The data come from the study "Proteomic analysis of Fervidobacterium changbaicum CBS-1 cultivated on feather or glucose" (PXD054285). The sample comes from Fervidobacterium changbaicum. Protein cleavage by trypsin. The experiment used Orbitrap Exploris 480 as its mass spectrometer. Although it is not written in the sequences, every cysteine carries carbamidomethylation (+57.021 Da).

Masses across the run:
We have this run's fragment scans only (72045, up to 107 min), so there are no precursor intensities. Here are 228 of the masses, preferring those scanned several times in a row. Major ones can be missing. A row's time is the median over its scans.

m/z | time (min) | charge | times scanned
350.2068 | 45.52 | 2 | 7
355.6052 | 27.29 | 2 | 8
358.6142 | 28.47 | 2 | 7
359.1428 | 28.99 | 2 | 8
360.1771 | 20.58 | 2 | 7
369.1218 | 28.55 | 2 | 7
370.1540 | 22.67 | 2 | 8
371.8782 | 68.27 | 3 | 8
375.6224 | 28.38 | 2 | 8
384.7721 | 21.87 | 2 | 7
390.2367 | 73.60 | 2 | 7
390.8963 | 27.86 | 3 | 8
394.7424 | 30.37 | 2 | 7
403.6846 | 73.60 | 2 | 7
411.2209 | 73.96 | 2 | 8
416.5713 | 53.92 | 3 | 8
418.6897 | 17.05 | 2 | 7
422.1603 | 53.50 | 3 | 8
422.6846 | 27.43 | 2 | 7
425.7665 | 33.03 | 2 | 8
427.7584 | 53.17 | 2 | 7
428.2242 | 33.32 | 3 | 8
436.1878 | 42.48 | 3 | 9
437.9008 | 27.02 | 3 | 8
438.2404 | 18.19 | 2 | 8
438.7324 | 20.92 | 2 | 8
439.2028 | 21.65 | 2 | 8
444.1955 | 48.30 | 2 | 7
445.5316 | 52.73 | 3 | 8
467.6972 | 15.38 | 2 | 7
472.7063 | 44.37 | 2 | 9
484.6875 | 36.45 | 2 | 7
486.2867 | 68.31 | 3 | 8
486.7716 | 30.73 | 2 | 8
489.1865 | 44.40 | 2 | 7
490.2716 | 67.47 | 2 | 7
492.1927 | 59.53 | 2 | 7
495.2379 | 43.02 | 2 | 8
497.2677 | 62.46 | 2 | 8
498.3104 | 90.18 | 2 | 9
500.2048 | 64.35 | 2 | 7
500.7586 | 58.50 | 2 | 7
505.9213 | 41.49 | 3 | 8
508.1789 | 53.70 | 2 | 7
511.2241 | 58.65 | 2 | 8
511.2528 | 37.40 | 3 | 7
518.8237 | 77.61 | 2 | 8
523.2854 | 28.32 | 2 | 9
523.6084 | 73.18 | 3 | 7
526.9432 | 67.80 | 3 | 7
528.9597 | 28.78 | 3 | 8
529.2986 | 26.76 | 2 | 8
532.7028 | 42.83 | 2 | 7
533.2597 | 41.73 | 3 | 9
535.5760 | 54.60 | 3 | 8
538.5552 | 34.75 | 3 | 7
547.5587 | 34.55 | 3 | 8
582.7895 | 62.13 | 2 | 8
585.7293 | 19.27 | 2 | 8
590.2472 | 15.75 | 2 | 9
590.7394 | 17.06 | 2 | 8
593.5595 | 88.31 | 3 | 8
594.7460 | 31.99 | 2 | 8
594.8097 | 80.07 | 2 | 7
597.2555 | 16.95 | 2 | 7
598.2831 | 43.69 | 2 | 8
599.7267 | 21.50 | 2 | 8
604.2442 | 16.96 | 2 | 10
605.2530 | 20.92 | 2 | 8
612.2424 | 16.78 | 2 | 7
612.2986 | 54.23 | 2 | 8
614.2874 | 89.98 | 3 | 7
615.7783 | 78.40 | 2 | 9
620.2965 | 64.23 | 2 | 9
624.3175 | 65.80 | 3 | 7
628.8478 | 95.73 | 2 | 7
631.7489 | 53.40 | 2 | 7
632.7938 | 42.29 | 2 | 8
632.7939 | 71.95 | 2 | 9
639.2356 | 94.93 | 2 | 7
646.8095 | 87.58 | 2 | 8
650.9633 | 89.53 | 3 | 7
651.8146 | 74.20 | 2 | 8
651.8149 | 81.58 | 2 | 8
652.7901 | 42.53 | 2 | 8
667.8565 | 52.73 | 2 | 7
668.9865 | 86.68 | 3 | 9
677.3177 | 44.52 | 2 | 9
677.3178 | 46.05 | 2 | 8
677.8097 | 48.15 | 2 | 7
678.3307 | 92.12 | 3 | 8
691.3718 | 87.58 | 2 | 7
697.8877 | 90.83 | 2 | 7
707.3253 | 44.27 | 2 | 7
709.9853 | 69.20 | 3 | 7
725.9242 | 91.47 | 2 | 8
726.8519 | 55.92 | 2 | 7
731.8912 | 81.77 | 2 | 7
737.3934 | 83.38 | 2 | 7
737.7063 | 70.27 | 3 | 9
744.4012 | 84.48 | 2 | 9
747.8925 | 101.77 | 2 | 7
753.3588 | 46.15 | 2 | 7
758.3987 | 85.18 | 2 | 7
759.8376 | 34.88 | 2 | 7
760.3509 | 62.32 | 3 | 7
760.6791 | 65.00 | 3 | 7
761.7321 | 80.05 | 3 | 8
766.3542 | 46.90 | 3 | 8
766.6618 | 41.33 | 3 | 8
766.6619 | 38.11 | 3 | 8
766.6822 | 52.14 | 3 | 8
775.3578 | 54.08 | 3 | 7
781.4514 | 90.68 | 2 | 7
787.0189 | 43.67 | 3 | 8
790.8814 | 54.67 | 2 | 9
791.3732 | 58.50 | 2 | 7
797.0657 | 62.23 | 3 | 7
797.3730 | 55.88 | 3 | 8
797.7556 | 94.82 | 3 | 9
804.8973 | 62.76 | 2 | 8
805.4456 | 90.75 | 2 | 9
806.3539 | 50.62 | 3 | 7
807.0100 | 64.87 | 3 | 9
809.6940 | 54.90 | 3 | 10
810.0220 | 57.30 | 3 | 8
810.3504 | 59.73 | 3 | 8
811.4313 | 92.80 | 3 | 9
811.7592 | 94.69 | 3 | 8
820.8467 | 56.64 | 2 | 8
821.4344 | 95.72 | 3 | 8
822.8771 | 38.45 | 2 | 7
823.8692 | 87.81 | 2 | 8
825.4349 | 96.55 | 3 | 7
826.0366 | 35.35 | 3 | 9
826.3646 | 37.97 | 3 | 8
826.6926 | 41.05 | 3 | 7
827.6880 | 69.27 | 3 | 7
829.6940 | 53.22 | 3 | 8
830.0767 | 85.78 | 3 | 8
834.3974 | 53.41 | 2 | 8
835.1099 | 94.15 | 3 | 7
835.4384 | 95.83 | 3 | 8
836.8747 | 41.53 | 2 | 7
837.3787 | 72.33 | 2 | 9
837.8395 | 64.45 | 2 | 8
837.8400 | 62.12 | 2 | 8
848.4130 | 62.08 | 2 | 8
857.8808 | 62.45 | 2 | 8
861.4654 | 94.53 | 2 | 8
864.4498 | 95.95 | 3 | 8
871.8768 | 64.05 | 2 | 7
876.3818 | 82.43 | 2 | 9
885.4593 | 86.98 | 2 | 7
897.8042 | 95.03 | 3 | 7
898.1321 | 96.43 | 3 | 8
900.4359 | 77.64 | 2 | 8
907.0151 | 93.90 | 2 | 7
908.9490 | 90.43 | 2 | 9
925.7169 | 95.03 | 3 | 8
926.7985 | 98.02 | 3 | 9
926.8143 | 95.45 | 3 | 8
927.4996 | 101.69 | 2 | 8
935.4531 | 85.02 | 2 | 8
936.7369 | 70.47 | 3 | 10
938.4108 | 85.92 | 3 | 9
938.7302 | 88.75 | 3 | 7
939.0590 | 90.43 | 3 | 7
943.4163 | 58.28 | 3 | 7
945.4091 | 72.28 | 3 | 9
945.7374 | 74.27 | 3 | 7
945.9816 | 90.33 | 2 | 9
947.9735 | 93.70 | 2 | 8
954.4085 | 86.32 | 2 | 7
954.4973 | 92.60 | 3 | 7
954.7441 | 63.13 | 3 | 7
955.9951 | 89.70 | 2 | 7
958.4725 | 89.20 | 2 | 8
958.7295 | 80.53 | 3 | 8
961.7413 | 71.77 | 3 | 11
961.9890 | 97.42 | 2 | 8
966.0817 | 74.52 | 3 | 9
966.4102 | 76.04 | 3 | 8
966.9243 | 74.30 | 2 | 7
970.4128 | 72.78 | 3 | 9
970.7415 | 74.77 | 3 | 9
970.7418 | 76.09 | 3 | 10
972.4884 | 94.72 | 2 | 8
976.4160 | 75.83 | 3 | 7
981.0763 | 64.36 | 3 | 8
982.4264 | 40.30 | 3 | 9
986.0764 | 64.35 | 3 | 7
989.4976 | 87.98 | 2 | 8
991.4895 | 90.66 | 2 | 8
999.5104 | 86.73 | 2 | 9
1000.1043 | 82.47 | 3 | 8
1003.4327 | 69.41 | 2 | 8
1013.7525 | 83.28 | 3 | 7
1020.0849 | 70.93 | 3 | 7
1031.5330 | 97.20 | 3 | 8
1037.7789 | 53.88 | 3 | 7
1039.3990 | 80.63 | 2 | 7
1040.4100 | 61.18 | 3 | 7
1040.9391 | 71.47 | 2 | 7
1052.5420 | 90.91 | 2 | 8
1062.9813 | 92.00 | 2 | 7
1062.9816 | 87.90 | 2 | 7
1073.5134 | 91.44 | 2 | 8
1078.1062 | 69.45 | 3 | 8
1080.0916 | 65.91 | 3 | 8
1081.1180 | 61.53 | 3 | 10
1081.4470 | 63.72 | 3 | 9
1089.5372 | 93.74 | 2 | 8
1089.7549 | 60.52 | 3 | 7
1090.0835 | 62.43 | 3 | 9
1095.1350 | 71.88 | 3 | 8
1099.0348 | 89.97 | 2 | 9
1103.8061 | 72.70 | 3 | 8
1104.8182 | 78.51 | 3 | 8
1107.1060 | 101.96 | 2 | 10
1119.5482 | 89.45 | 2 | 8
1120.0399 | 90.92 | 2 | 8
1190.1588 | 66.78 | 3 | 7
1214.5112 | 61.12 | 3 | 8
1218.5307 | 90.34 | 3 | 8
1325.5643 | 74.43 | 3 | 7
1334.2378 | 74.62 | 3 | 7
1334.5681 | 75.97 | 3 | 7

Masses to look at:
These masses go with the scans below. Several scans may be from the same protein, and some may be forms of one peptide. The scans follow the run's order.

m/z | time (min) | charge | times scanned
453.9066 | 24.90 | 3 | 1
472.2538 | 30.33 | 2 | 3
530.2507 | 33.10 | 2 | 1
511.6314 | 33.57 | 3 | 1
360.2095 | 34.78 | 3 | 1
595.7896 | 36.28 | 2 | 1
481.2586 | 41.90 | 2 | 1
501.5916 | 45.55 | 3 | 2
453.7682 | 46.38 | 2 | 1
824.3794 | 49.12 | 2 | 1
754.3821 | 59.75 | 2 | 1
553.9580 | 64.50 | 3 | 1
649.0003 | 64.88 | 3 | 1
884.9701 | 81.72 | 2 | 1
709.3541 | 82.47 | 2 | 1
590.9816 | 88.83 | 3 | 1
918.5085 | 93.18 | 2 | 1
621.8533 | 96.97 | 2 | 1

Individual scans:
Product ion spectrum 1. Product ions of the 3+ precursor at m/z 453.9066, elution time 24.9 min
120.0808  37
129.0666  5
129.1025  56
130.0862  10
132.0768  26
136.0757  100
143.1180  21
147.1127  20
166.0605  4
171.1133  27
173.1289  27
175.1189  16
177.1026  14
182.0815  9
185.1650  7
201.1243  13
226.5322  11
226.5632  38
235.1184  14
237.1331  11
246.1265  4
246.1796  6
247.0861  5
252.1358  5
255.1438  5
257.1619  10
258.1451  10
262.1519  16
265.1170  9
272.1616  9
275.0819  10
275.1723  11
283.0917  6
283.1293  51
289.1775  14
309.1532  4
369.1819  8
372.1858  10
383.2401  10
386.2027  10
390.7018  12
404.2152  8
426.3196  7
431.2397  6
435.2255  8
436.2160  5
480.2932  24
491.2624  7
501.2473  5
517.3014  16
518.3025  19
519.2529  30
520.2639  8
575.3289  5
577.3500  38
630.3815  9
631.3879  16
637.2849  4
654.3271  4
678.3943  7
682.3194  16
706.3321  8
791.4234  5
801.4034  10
Possible identities: {"KGGEFYTPPHVK": "confident, 99%"}
From: site-specific DNA-methyltransferase (adenine-specific) (CBS1_10245, A0ABX5QU38)
Explained peaks:
- immonium F, 120.0808
- y1-H2O, 129.1025
- y1-NH3, 130.0862
- immonium Y, 136.0757
- y1, 147.1127
- y2, 246.1796
- y5^2+, 289.1775
- b4, 372.1858
- y3, 383.2401
- internal PPHV, 431.2397
- y4, 480.2932
- a5, 491.2624
- b5-H2O, 501.2473
- b5, 519.2529
- y5, 577.3500
- a6, 654.3271
- y6, 678.3943
- b6, 682.3194

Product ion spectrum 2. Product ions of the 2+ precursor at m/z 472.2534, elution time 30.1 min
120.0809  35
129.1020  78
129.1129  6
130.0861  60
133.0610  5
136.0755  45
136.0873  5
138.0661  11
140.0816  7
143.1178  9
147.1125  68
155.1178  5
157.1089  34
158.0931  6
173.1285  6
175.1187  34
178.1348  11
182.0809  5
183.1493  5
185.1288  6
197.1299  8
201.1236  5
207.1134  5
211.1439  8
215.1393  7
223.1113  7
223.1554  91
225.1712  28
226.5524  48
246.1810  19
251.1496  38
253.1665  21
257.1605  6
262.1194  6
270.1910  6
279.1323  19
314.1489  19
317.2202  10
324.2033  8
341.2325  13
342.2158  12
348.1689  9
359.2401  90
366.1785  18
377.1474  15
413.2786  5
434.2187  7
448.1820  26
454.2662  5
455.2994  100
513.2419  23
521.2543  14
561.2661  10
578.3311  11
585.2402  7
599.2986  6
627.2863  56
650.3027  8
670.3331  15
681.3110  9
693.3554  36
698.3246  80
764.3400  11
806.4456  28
Possible identities: {"HIDFNAVK": "confident, 99%"}
From: site-specific DNA-methyltransferase (adenine-specific) (CBS1_10245, A0ABX5QU38)
Explained peaks:
- immonium F, 120.0809
- y1-H2O, 129.1020
- y1-NH3, 130.0861
- y1, 147.1125
- a2, 223.1554
- y2, 246.1810
- b2, 251.1496
- internal FN, 262.1194
- b5^2+, 314.1489
- y3, 317.2202
- b3-H2O, 348.1689
- b3, 366.1785
- internal DFN, 377.1474
- internal DFNA, 448.1820
- b4, 513.2419
- y5, 578.3311
- b5, 627.2863
- a6, 670.3331
- b6-NH3, 681.3110
- y6, 693.3554
- b6, 698.3246
- y7, 806.4456

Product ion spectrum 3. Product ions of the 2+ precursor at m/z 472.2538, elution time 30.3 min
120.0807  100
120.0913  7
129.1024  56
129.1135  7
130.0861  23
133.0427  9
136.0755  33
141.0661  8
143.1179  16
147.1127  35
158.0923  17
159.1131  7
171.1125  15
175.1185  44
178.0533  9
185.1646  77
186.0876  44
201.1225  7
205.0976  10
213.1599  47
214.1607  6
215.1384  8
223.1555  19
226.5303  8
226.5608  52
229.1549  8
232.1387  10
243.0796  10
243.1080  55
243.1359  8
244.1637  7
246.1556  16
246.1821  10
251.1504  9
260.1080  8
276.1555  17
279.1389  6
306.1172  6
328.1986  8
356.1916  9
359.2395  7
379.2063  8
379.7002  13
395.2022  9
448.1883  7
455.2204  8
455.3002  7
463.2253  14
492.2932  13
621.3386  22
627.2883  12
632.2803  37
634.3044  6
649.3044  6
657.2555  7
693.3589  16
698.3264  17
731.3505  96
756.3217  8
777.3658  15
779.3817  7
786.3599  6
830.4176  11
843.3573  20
The same precursor as scan 2 and at about the same time. Recurring here: that scan's b2, b5, b6, y1, y2 and y6.
Possible identities: {"HIDFNAVK": "probable, 90%"}
From: site-specific DNA-methyltransferase (adenine-specific) (CBS1_10245, A0ABX5QU38)
Explained peaks:
- immonium F, 120.0807
- y1-H2O, 129.1024
- y1-NH3, 130.0861
- y1, 147.1127
- a2, 223.1555
- y2-NH3, 229.1549
- y2, 246.1821
- b2, 251.1504
- b5, 627.2883
- y6, 693.3589
- b6, 698.3264
- b7-H2O, 779.3817

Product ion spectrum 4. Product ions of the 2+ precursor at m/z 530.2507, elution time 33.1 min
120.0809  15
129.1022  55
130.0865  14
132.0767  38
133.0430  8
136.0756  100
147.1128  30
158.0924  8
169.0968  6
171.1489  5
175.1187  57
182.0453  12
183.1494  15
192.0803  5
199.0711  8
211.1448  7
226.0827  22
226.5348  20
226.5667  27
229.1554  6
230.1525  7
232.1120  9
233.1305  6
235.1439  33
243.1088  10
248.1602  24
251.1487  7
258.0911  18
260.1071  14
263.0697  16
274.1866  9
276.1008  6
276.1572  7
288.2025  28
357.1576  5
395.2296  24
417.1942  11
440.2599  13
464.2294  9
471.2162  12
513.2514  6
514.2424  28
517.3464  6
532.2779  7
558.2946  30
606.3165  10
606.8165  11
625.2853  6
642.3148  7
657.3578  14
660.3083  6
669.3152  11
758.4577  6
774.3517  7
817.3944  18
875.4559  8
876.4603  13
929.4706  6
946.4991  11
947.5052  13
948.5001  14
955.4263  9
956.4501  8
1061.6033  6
Possible identities: {"NQCVYFTK": "confident, 99%"}
From: Archease domain-containing protein (CBS1_02465, A0ABX5QQL6)
Explained peaks:
- immonium F, 120.0809
- y1-H2O, 129.1022
- y1-NH3, 130.0865
- immonium C(cam), 133.0430
- immonium Y, 136.0756
- y1, 147.1128
- b2-NH3, 226.0827
- y2-H2O, 230.1525
- b2, 243.1088
- y2, 248.1602
- y3, 395.2296
- y4, 558.2946
- y5, 657.3578
- y6, 817.3944

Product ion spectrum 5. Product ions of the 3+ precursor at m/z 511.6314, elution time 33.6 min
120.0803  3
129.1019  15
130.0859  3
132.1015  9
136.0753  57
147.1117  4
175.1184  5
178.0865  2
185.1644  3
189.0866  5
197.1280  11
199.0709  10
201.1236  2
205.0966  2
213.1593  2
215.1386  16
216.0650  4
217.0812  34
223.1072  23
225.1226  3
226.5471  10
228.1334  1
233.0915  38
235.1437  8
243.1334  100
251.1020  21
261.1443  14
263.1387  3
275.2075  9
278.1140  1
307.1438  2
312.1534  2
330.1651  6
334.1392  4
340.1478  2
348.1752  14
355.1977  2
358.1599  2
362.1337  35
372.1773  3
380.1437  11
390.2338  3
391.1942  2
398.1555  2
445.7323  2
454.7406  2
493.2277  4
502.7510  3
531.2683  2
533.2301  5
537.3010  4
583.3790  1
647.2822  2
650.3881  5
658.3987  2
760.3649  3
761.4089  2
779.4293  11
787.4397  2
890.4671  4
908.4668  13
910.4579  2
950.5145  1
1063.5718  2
Possible identities: {"KEVLLYENQLRK": "possible, 60%"}
From: site-specific DNA-methyltransferase (adenine-specific) (CBS1_10245, A0ABX5QU38), if the peptide is right
Explained peaks:
- y1-H2O, 129.1019
- y1-NH3, 130.0859
- immonium Y, 136.0753
- y1, 147.1117
- b5, 583.3790
- y5, 658.3987
- y6, 787.4397
- y7, 950.5145
- y8, 1063.5718

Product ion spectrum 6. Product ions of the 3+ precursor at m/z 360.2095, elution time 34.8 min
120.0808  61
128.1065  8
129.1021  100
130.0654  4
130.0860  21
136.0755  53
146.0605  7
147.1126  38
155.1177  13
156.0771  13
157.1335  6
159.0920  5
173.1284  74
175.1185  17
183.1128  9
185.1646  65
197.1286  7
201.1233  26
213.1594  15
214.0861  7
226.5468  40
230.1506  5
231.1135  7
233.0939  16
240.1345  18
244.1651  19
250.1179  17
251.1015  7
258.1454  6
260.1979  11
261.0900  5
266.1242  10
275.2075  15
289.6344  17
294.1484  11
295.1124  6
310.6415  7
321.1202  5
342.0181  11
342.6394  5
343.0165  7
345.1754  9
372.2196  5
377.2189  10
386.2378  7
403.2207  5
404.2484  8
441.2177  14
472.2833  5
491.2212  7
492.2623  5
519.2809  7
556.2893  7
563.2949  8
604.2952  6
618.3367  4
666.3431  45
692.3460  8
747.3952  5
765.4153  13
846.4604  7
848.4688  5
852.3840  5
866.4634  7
Possible identities: {"IVTVFDEKK": "confident, 99%"}
From: site-specific DNA-methyltransferase (adenine-specific) (CBS1_10245, A0ABX5QU38)
Explained peaks:
- immonium F, 120.0808
- y1-H2O, 129.1021
- y1-NH3, 130.0860
- y1, 147.1126
- a2, 185.1646
- b2, 213.1594
- y2, 275.2075
- y3-H2O, 386.2378
- y3, 404.2484
- y4, 519.2809
- y5, 666.3431
- y6-H2O, 747.3952
- y6, 765.4153
- y7, 866.4634

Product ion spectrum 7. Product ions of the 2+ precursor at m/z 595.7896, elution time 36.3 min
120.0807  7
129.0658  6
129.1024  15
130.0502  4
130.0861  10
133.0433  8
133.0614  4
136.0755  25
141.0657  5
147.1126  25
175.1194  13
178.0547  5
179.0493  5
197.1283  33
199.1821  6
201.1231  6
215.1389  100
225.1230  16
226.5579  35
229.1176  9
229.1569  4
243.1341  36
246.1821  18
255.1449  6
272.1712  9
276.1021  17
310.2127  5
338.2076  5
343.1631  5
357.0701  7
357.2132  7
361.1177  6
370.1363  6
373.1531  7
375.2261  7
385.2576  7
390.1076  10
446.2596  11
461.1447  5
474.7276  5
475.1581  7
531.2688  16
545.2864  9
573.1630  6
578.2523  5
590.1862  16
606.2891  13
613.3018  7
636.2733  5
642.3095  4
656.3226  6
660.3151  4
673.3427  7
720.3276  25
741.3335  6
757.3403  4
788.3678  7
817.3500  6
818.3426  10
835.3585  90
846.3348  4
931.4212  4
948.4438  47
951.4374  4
Possible identities: {"ELIDNCAEVK": "confident, 99%"}
From: site-specific DNA-methyltransferase (adenine-specific) (CBS1_10245, A0ABX5QU38)
Explained peaks:
- y1-H2O, 129.1024
- y1-NH3, 130.0861
- immonium C(cam), 133.0433
- y1, 147.1126
- internal ID-CO, 201.1231
- a2, 215.1389
- b2-H2O, 225.1230
- internal ID, 229.1176
- y2-NH3, 229.1569
- b2, 243.1341
- y2, 246.1821
- b3-H2O, 338.2076
- internal IDN, 343.1631
- y3-H2O, 357.2132
- internal CAE, 361.1177
- y3, 375.2261
- internal DNC, 390.1076
- y4, 446.2596
- internal DNCA, 461.1447
- y8^2+, 474.7276
- internal NCAE, 475.1581
- y9^2+, 531.2688
- y5, 606.2891
- y6, 720.3276
- y7-H2O, 817.3500
- y7-NH3, 818.3426
- y7, 835.3585
- y8-NH3, 931.4212
- y8, 948.4438

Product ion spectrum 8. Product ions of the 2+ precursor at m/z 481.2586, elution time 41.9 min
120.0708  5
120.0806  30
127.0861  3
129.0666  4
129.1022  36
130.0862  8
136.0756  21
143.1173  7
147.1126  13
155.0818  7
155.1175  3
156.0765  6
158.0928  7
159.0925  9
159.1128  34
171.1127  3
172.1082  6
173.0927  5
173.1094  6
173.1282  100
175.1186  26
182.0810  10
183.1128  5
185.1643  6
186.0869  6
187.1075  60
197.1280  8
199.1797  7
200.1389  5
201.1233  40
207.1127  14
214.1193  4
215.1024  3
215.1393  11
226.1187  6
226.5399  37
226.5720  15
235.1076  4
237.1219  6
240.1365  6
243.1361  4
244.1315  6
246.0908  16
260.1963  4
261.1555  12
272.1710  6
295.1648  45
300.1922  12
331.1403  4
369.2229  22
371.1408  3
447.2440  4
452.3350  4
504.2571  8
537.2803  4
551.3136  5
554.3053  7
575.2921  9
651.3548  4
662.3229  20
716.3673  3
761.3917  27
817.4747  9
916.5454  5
Possible identities: {"SIVSAGWNK": "confident, 99%"}
From: site-specific DNA-methyltransferase (adenine-specific) (CBS1_10245, A0ABX5QU38)
Explained peaks:
- y1-H2O, 129.1022
- y1-NH3, 130.0862
- y1, 147.1126
- immonium W, 159.0925
- a2, 173.1282
- b2-H2O, 183.1128
- b2, 201.1233
- y2-NH3, 244.1315
- y2, 261.1555
- b3, 300.1922
- y4, 504.2571
- y5, 575.2921
- y6, 662.3229
- y7, 761.3917

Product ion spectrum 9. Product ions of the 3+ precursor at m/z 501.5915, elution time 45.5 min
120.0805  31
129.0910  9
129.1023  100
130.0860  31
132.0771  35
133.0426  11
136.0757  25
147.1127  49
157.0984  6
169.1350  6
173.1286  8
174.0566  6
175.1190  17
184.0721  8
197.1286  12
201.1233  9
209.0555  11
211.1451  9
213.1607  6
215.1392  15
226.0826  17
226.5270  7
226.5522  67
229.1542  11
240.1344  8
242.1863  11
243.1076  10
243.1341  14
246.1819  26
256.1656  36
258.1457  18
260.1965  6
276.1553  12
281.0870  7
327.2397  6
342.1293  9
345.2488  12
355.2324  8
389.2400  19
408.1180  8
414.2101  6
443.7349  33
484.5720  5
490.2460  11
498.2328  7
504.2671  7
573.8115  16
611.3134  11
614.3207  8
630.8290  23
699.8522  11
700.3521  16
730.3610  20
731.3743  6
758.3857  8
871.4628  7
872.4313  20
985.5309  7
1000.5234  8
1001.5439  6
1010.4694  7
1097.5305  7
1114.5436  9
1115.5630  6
Possible identities: {"NQNFLRPEDIEK": "confident, 99%"}
From: site-specific DNA-methyltransferase (adenine-specific) (CBS1_10245, A0ABX5QU38)
Explained peaks:
- immonium F, 120.0805
- y1-H2O, 129.1023
- y1-NH3, 130.0860
- y1, 147.1127
- b2-NH3, 226.0826
- b2, 243.1076
- y2-H2O, 258.1457
- y2, 276.1553
- internal PED, 342.1293
- y3, 389.2400
- y7^2+, 443.7349
- internal RPED, 498.2328
- y4, 504.2671
- y9^2+, 573.8115
- y10^2+, 630.8290
- y6, 730.3610

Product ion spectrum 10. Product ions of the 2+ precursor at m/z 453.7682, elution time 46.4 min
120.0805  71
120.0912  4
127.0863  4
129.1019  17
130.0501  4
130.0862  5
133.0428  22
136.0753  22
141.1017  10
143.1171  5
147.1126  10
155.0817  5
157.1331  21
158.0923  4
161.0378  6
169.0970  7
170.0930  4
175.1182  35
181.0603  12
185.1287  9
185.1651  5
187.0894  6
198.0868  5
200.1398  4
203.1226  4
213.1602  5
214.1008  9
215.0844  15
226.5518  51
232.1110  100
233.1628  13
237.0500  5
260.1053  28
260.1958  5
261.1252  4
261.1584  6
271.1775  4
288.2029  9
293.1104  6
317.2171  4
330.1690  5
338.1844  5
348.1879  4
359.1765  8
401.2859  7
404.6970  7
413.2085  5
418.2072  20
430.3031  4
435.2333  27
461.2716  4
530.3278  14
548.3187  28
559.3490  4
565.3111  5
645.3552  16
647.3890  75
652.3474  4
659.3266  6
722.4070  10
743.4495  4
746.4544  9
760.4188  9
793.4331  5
Possible identities: {"LAYEIVAK": "probable, 85%"}
From: Archease domain-containing protein (CBS1_02465, A0ABX5QQL6)
Explained peaks:
- y1-H2O, 129.1019
- y1-NH3, 130.0862
- immonium Y, 136.0753
- y1, 147.1126
- a2, 157.1331
- b2, 185.1287
- y2-H2O, 200.1398
- y3, 317.2171
- b3, 348.1879
- y4, 430.3031
- y5, 559.3490
- y6, 722.4070
- b7, 760.4188
- y7, 793.4331

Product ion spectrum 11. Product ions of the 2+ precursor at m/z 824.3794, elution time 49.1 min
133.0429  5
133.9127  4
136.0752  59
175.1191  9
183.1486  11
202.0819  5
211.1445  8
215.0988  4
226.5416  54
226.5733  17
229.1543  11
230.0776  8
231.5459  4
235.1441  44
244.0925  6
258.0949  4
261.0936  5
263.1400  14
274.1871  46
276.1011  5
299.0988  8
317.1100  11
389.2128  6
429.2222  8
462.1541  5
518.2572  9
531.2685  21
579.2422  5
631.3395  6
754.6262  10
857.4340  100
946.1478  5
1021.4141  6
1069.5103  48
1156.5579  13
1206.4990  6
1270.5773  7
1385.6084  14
Possible identities: {"YVDNSPDPEIEDVR": "confident, 99%"}
From: site-specific DNA-methyltransferase (adenine-specific) (CBS1_10245, A0ABX5QU38)
Explained peaks:
- immonium Y, 136.0752
- y1, 175.1191
- internal NS, 202.0819
- internal DN, 230.0776
- a2, 235.1441
- b2, 263.1400
- y2, 274.1871
- internal DNS-H2O, 299.0988
- internal DNS, 317.1100
- y3, 389.2128
- y7^2+, 429.2222
- y4, 518.2572
- b5, 579.2422
- y5, 631.3395
- y7, 857.4340
- y9, 1069.5103
- y10, 1156.5579
- y11, 1270.5773
- y12, 1385.6084

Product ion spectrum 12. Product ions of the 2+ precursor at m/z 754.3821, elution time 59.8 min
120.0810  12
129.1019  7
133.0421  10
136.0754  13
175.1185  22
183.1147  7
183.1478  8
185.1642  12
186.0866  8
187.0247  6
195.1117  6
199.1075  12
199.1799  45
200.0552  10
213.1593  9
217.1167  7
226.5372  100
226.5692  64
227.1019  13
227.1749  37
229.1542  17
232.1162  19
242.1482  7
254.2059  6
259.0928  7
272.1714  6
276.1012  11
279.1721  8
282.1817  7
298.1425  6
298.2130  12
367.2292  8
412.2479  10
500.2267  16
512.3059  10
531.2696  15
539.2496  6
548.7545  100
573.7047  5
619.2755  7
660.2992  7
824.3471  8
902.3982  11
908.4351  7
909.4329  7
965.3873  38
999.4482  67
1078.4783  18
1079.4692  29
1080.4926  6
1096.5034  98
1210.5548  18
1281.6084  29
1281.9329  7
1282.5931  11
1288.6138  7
Possible identities: {"ILANPPFSENYSR": "confident, 99%"}
From: site-specific DNA-methyltransferase (adenine-specific) (CBS1_10245, A0ABX5QU38)
Explained peaks:
- immonium F, 120.0810
- immonium Y, 136.0754
- y1, 175.1185
- internal AN, 186.0866
- internal PP, 195.1117
- a2, 199.1799
- b2, 227.1749
- b3, 298.2130
- b4, 412.2479
- y8^2+, 500.2267
- y4, 539.2496
- y9^2+, 548.7545
- y7, 902.3982
- y8, 999.4482
- y9-H2O, 1078.4783
- y9-NH3, 1079.4692
- y9, 1096.5034
- y10, 1210.5548
- y11, 1281.6084

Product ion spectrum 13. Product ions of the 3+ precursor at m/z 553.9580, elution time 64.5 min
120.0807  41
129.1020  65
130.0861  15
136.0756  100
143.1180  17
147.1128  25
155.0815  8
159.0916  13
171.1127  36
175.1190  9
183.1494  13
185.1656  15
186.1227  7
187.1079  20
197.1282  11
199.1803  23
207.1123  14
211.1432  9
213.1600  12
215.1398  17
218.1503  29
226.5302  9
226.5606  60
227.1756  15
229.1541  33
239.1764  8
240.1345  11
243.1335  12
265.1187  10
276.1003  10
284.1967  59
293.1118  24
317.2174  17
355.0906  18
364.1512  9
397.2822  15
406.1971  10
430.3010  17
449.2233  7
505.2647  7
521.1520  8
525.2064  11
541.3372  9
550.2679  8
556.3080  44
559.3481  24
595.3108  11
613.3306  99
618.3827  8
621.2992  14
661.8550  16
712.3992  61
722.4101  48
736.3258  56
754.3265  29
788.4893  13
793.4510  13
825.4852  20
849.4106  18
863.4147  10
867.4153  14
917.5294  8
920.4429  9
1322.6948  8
Relative to scan 10, this peptide measures about 753.33 Da heavier. Shared peaks include scan 10's y1, y3, y4, y5, y6 and y7.
Possible identities: {"EISHTADLAYEIVAK": "confident, 99%"}
From: Archease domain-containing protein (CBS1_02465, A0ABX5QQL6)
Explained peaks:
- y1-H2O, 129.1020
- y1-NH3, 130.0861
- immonium Y, 136.0756
- y1, 147.1128
- a2, 215.1398
- y2, 218.1503
- b2, 243.1335
- internal IVA, 284.1967
- y3, 317.2174
- internal AYE, 364.1512
- internal YEI, 406.1971
- y4, 430.3010
- internal YEIV, 505.2647
- y5-H2O, 541.3372
- b5-H2O, 550.2679
- y5, 559.3481
- b6-H2O, 621.2992
- y6, 722.4101
- b7-H2O, 736.3258
- b7, 754.3265
- y7, 793.4510
- b8-H2O, 849.4106
- b8, 867.4153
- b9-H2O, 920.4429

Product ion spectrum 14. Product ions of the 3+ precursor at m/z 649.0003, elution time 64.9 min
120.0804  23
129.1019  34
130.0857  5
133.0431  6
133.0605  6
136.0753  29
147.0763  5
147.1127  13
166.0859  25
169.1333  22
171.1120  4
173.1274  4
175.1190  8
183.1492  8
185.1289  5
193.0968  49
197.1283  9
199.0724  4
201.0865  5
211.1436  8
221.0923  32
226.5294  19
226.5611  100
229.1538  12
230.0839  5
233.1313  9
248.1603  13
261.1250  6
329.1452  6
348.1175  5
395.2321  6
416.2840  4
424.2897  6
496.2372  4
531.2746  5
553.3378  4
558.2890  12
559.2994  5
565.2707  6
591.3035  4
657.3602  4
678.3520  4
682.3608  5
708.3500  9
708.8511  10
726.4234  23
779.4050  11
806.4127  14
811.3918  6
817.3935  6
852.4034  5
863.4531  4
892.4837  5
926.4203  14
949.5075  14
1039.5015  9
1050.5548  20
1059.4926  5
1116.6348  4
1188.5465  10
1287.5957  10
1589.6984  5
Relative to scan 4, the neutral mass is about 885.49 Da heavier. Shared peaks include scan 4's y1, y2, y3, y4, y5 and y6.
Possible identities: {"GYLPVKVENQCVYFTK": "confident, 99%"}
From: Archease domain-containing protein (CBS1_02465, A0ABX5QQL6)
Explained peaks:
- immonium F, 120.0804
- y1-H2O, 129.1019
- y1-NH3, 130.0857
- immonium C(cam), 133.0431
- immonium Y, 136.0753
- y1, 147.1127
- a2, 193.0968
- b2, 221.0923
- y2, 248.1603
- y3, 395.2321
- internal PVKV, 424.2897
- internal PVKVE, 553.3378
- y4, 558.2890
- y5, 657.3602
- y11^2+, 708.3500
- y11^2+ M+1, 708.8511
- y13^2+, 806.4127
- y6, 817.3935
- y8, 1059.4926
- y9, 1188.5465
- y10, 1287.5957

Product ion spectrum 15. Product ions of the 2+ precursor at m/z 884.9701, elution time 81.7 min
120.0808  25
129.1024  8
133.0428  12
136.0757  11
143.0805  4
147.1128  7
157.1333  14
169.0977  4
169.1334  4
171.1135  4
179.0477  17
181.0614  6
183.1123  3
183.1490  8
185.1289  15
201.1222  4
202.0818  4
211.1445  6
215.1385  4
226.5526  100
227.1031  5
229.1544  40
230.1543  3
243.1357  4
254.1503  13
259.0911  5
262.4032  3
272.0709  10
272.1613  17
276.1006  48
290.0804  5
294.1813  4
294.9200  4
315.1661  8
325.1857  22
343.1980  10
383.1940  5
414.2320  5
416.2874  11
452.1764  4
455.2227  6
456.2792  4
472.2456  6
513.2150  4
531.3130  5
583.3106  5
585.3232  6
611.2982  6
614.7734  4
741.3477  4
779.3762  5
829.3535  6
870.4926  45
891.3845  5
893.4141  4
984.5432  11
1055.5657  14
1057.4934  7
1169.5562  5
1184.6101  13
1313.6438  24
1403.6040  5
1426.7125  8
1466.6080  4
Possible identities: {"ALSALEEANPELDGVLK": "confident, 99%"}
From: site-specific DNA-methyltransferase (adenine-specific) (CBS1_10245, A0ABX5QU38)
Explained peaks:
- y1-H2O, 129.1024
- y1, 147.1128
- a2, 157.1333
- b2, 185.1289
- b3-H2O, 254.1503
- b3, 272.1613
- b4-H2O, 325.1857
- b4, 343.1980
- y4, 416.2874
- b5, 456.2792
- y5, 531.3130
- b6, 585.3232
- y8, 870.4926
- y9, 984.5432
- y10, 1055.5657
- y11, 1184.6101
- y12, 1313.6438

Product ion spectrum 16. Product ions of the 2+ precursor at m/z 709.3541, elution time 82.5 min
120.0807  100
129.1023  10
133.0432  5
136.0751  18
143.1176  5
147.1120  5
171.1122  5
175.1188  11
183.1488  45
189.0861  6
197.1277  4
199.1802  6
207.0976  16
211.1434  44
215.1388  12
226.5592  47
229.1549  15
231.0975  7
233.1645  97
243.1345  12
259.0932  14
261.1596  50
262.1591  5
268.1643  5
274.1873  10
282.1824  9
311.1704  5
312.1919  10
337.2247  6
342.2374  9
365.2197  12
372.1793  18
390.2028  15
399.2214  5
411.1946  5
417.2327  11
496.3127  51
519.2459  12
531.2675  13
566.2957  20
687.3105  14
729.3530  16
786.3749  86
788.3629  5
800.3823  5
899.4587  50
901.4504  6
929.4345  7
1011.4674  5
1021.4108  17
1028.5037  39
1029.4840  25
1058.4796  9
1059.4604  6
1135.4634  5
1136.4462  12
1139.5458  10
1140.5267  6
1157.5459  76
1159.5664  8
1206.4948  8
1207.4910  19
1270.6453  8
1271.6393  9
Possible identities: {"FLEELGYYERV": "confident, 99%"}
From: site-specific DNA-methyltransferase (adenine-specific) (CBS1_10245, A0ABX5QU38)
Explained peaks:
- immonium F, 120.0807
- immonium Y, 136.0751
- internal LG-CO, 143.1176
- internal LG, 171.1122
- internal LE-CO, 215.1388
- internal EE-CO, 231.0975
- a2, 233.1645
- internal LE, 243.1345
- internal EE, 259.0932
- b2, 261.1596
- y2, 274.1873
- internal LEE, 372.1793
- b3, 390.2028
- b4, 519.2459
- y4, 566.2957
- y5, 729.3530
- y6, 786.3749
- y7, 899.4587
- y8-NH3, 1011.4674
- y8, 1028.5037
- y9-H2O, 1139.5458
- y9-NH3, 1140.5267
- y9, 1157.5459
- y10, 1270.6453
- y10 M+1, 1271.6393

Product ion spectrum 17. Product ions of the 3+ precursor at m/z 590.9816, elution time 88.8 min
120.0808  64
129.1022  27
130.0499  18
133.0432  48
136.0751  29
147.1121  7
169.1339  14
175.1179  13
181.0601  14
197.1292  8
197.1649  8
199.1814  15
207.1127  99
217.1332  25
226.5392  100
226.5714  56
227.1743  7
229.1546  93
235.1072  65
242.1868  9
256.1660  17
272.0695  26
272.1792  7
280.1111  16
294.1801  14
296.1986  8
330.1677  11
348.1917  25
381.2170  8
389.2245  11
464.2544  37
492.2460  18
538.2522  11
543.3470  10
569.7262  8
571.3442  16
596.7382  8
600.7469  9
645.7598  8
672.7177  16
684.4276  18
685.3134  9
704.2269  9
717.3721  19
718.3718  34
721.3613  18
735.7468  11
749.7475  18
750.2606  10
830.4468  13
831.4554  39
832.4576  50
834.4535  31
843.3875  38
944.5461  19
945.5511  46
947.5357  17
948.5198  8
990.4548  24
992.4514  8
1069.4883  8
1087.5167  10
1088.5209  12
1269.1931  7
Possible identities: {"LKESLLPFGTFDEFK": "confident, 99%"}
From: site-specific DNA-methyltransferase (adenine-specific) (CBS1_10245, A0ABX5QU38)
Explained peaks:
- immonium F, 120.0808
- y1-H2O, 129.1022
- y1, 147.1121
- b2, 242.1868
- y2, 294.1801
- y4, 538.2522
- a5, 543.3470
- b5, 571.3442
- b6, 684.4276
- y5, 685.3134
- y7, 843.3875
- y8, 990.4548
- y9-H2O, 1069.4883
- y9, 1087.5167
- y9 M+1, 1088.5209

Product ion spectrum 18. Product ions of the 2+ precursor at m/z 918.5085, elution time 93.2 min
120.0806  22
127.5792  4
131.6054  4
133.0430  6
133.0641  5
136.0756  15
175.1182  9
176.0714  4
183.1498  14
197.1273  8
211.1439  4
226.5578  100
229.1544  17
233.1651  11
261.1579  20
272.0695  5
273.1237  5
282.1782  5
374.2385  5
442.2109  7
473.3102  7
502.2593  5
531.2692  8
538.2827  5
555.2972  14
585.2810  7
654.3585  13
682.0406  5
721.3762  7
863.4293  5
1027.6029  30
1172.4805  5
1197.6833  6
Possible identities: {"LFYNTGIPACIIVINK": "probable, 85%"}
From: site-specific DNA-methyltransferase (adenine-specific) (CBS1_10245, A0ABX5QU38)
Explained peaks:
- immonium F, 120.0806
- immonium C(cam), 133.0430
- immonium Y, 136.0756
- a2, 233.1651
- b2, 261.1579
- internal IPA, 282.1782
- y3, 374.2385
- internal IPAC, 442.2109
- y4, 473.3102
- internal PACII, 555.2972
- internal PACIIV, 654.3585
- y9, 1027.6029
- y11, 1197.6833

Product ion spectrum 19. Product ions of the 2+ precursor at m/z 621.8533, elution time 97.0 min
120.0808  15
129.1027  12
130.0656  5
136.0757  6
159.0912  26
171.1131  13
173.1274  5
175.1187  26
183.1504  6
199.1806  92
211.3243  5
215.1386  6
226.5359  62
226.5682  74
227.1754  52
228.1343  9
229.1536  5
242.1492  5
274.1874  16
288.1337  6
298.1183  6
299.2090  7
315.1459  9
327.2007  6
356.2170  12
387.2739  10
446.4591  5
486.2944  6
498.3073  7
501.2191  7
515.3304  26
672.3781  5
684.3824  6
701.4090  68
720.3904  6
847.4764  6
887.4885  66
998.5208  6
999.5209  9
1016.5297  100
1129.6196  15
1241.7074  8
Possible identities: {"LLEWWQIVR": "confident, 99%"}
From: site-specific DNA-methyltransferase (adenine-specific) (CBS1_10245, A0ABX5QU38)
Explained peaks:
- immonium W, 159.0912
- y1, 175.1187
- a2, 199.1806
- b2, 227.1754
- internal QI, 242.1492
- y2, 274.1874
- internal WQ, 315.1459
- b3, 356.2170
- y3, 387.2739
- y4-NH3, 498.3073
- y4, 515.3304
- y5-NH3, 684.3824
- y5, 701.4090
- y6, 887.4885
- y7-H2O, 998.5208
- y7, 1016.5297
- y8, 1129.6196

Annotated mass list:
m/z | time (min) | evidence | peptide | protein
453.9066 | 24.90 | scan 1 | KGGEFYTPPHVK | site-specific DNA-methyltransferase (adenine-specific) (A0ABX5QU38)
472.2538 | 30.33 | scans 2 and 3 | HIDFNAVK | site-specific DNA-methyltransferase (adenine-specific) (A0ABX5QU38)
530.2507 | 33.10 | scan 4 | NQCVYFTK | Archease domain-containing protein (A0ABX5QQL6)
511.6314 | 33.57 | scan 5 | KEVLLYENQLRK (uncertain) | site-specific DNA-methyltransferase (adenine-specific) (A0ABX5QU38), if the peptide is right
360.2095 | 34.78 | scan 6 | IVTVFDEKK | site-specific DNA-methyltransferase (adenine-specific) (A0ABX5QU38)
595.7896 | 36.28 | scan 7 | ELIDNCAEVK | site-specific DNA-methyltransferase (adenine-specific) (A0ABX5QU38)
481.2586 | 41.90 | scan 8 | SIVSAGWNK | site-specific DNA-methyltransferase (adenine-specific) (A0ABX5QU38)
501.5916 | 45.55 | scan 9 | NQNFLRPEDIEK | site-specific DNA-methyltransferase (adenine-specific) (A0ABX5QU38)
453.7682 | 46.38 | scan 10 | LAYEIVAK | Archease domain-containing protein (A0ABX5QQL6)
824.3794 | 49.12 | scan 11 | YVDNSPDPEIEDVR | site-specific DNA-methyltransferase (adenine-specific) (A0ABX5QU38)
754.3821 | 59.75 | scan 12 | ILANPPFSENYSR | site-specific DNA-methyltransferase (adenine-specific) (A0ABX5QU38)
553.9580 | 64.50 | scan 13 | EISHTADLAYEIVAK | Archease domain-containing protein (A0ABX5QQL6)
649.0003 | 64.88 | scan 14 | GYLPVKVENQCVYFTK | Archease domain-containing protein (A0ABX5QQL6)
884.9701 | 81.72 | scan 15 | ALSALEEANPELDGVLK | site-specific DNA-methyltransferase (adenine-specific) (A0ABX5QU38)
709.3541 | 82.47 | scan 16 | FLEELGYYERV | site-specific DNA-methyltransferase (adenine-specific) (A0ABX5QU38)
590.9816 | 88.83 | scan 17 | LKESLLPFGTFDEFK | site-specific DNA-methyltransferase (adenine-specific) (A0ABX5QU38)
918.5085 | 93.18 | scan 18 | LFYNTGIPACIIVINK | site-specific DNA-methyltransferase (adenine-specific) (A0ABX5QU38)
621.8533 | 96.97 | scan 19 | LLEWWQIVR | site-specific DNA-methyltransferase (adenine-specific) (A0ABX5QU38)

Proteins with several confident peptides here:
- Scans 1, 2, 3, 6, 7, 8, 9, 11, 12, 15, 16, 17, 18 and 19: 13 peptides of site-specific DNA-methyltransferase (adenine-specific) (CBS1_10245, A0ABX5QU38). These scans cover residues 108-132, 183-194, 289-301, 378-393, 417-437, 463-476, 528-537, 547-555, 578-592, 610-618 and 804-814 of its 814 residues. Scan 5 may belong here too.
- Scans 4, 10, 13 and 14: 4 peptides of Archease domain-containing protein (CBS1_02465, A0ABX5QQL6). These scans cover residues 9-23 and 105-120 of its 151 residues.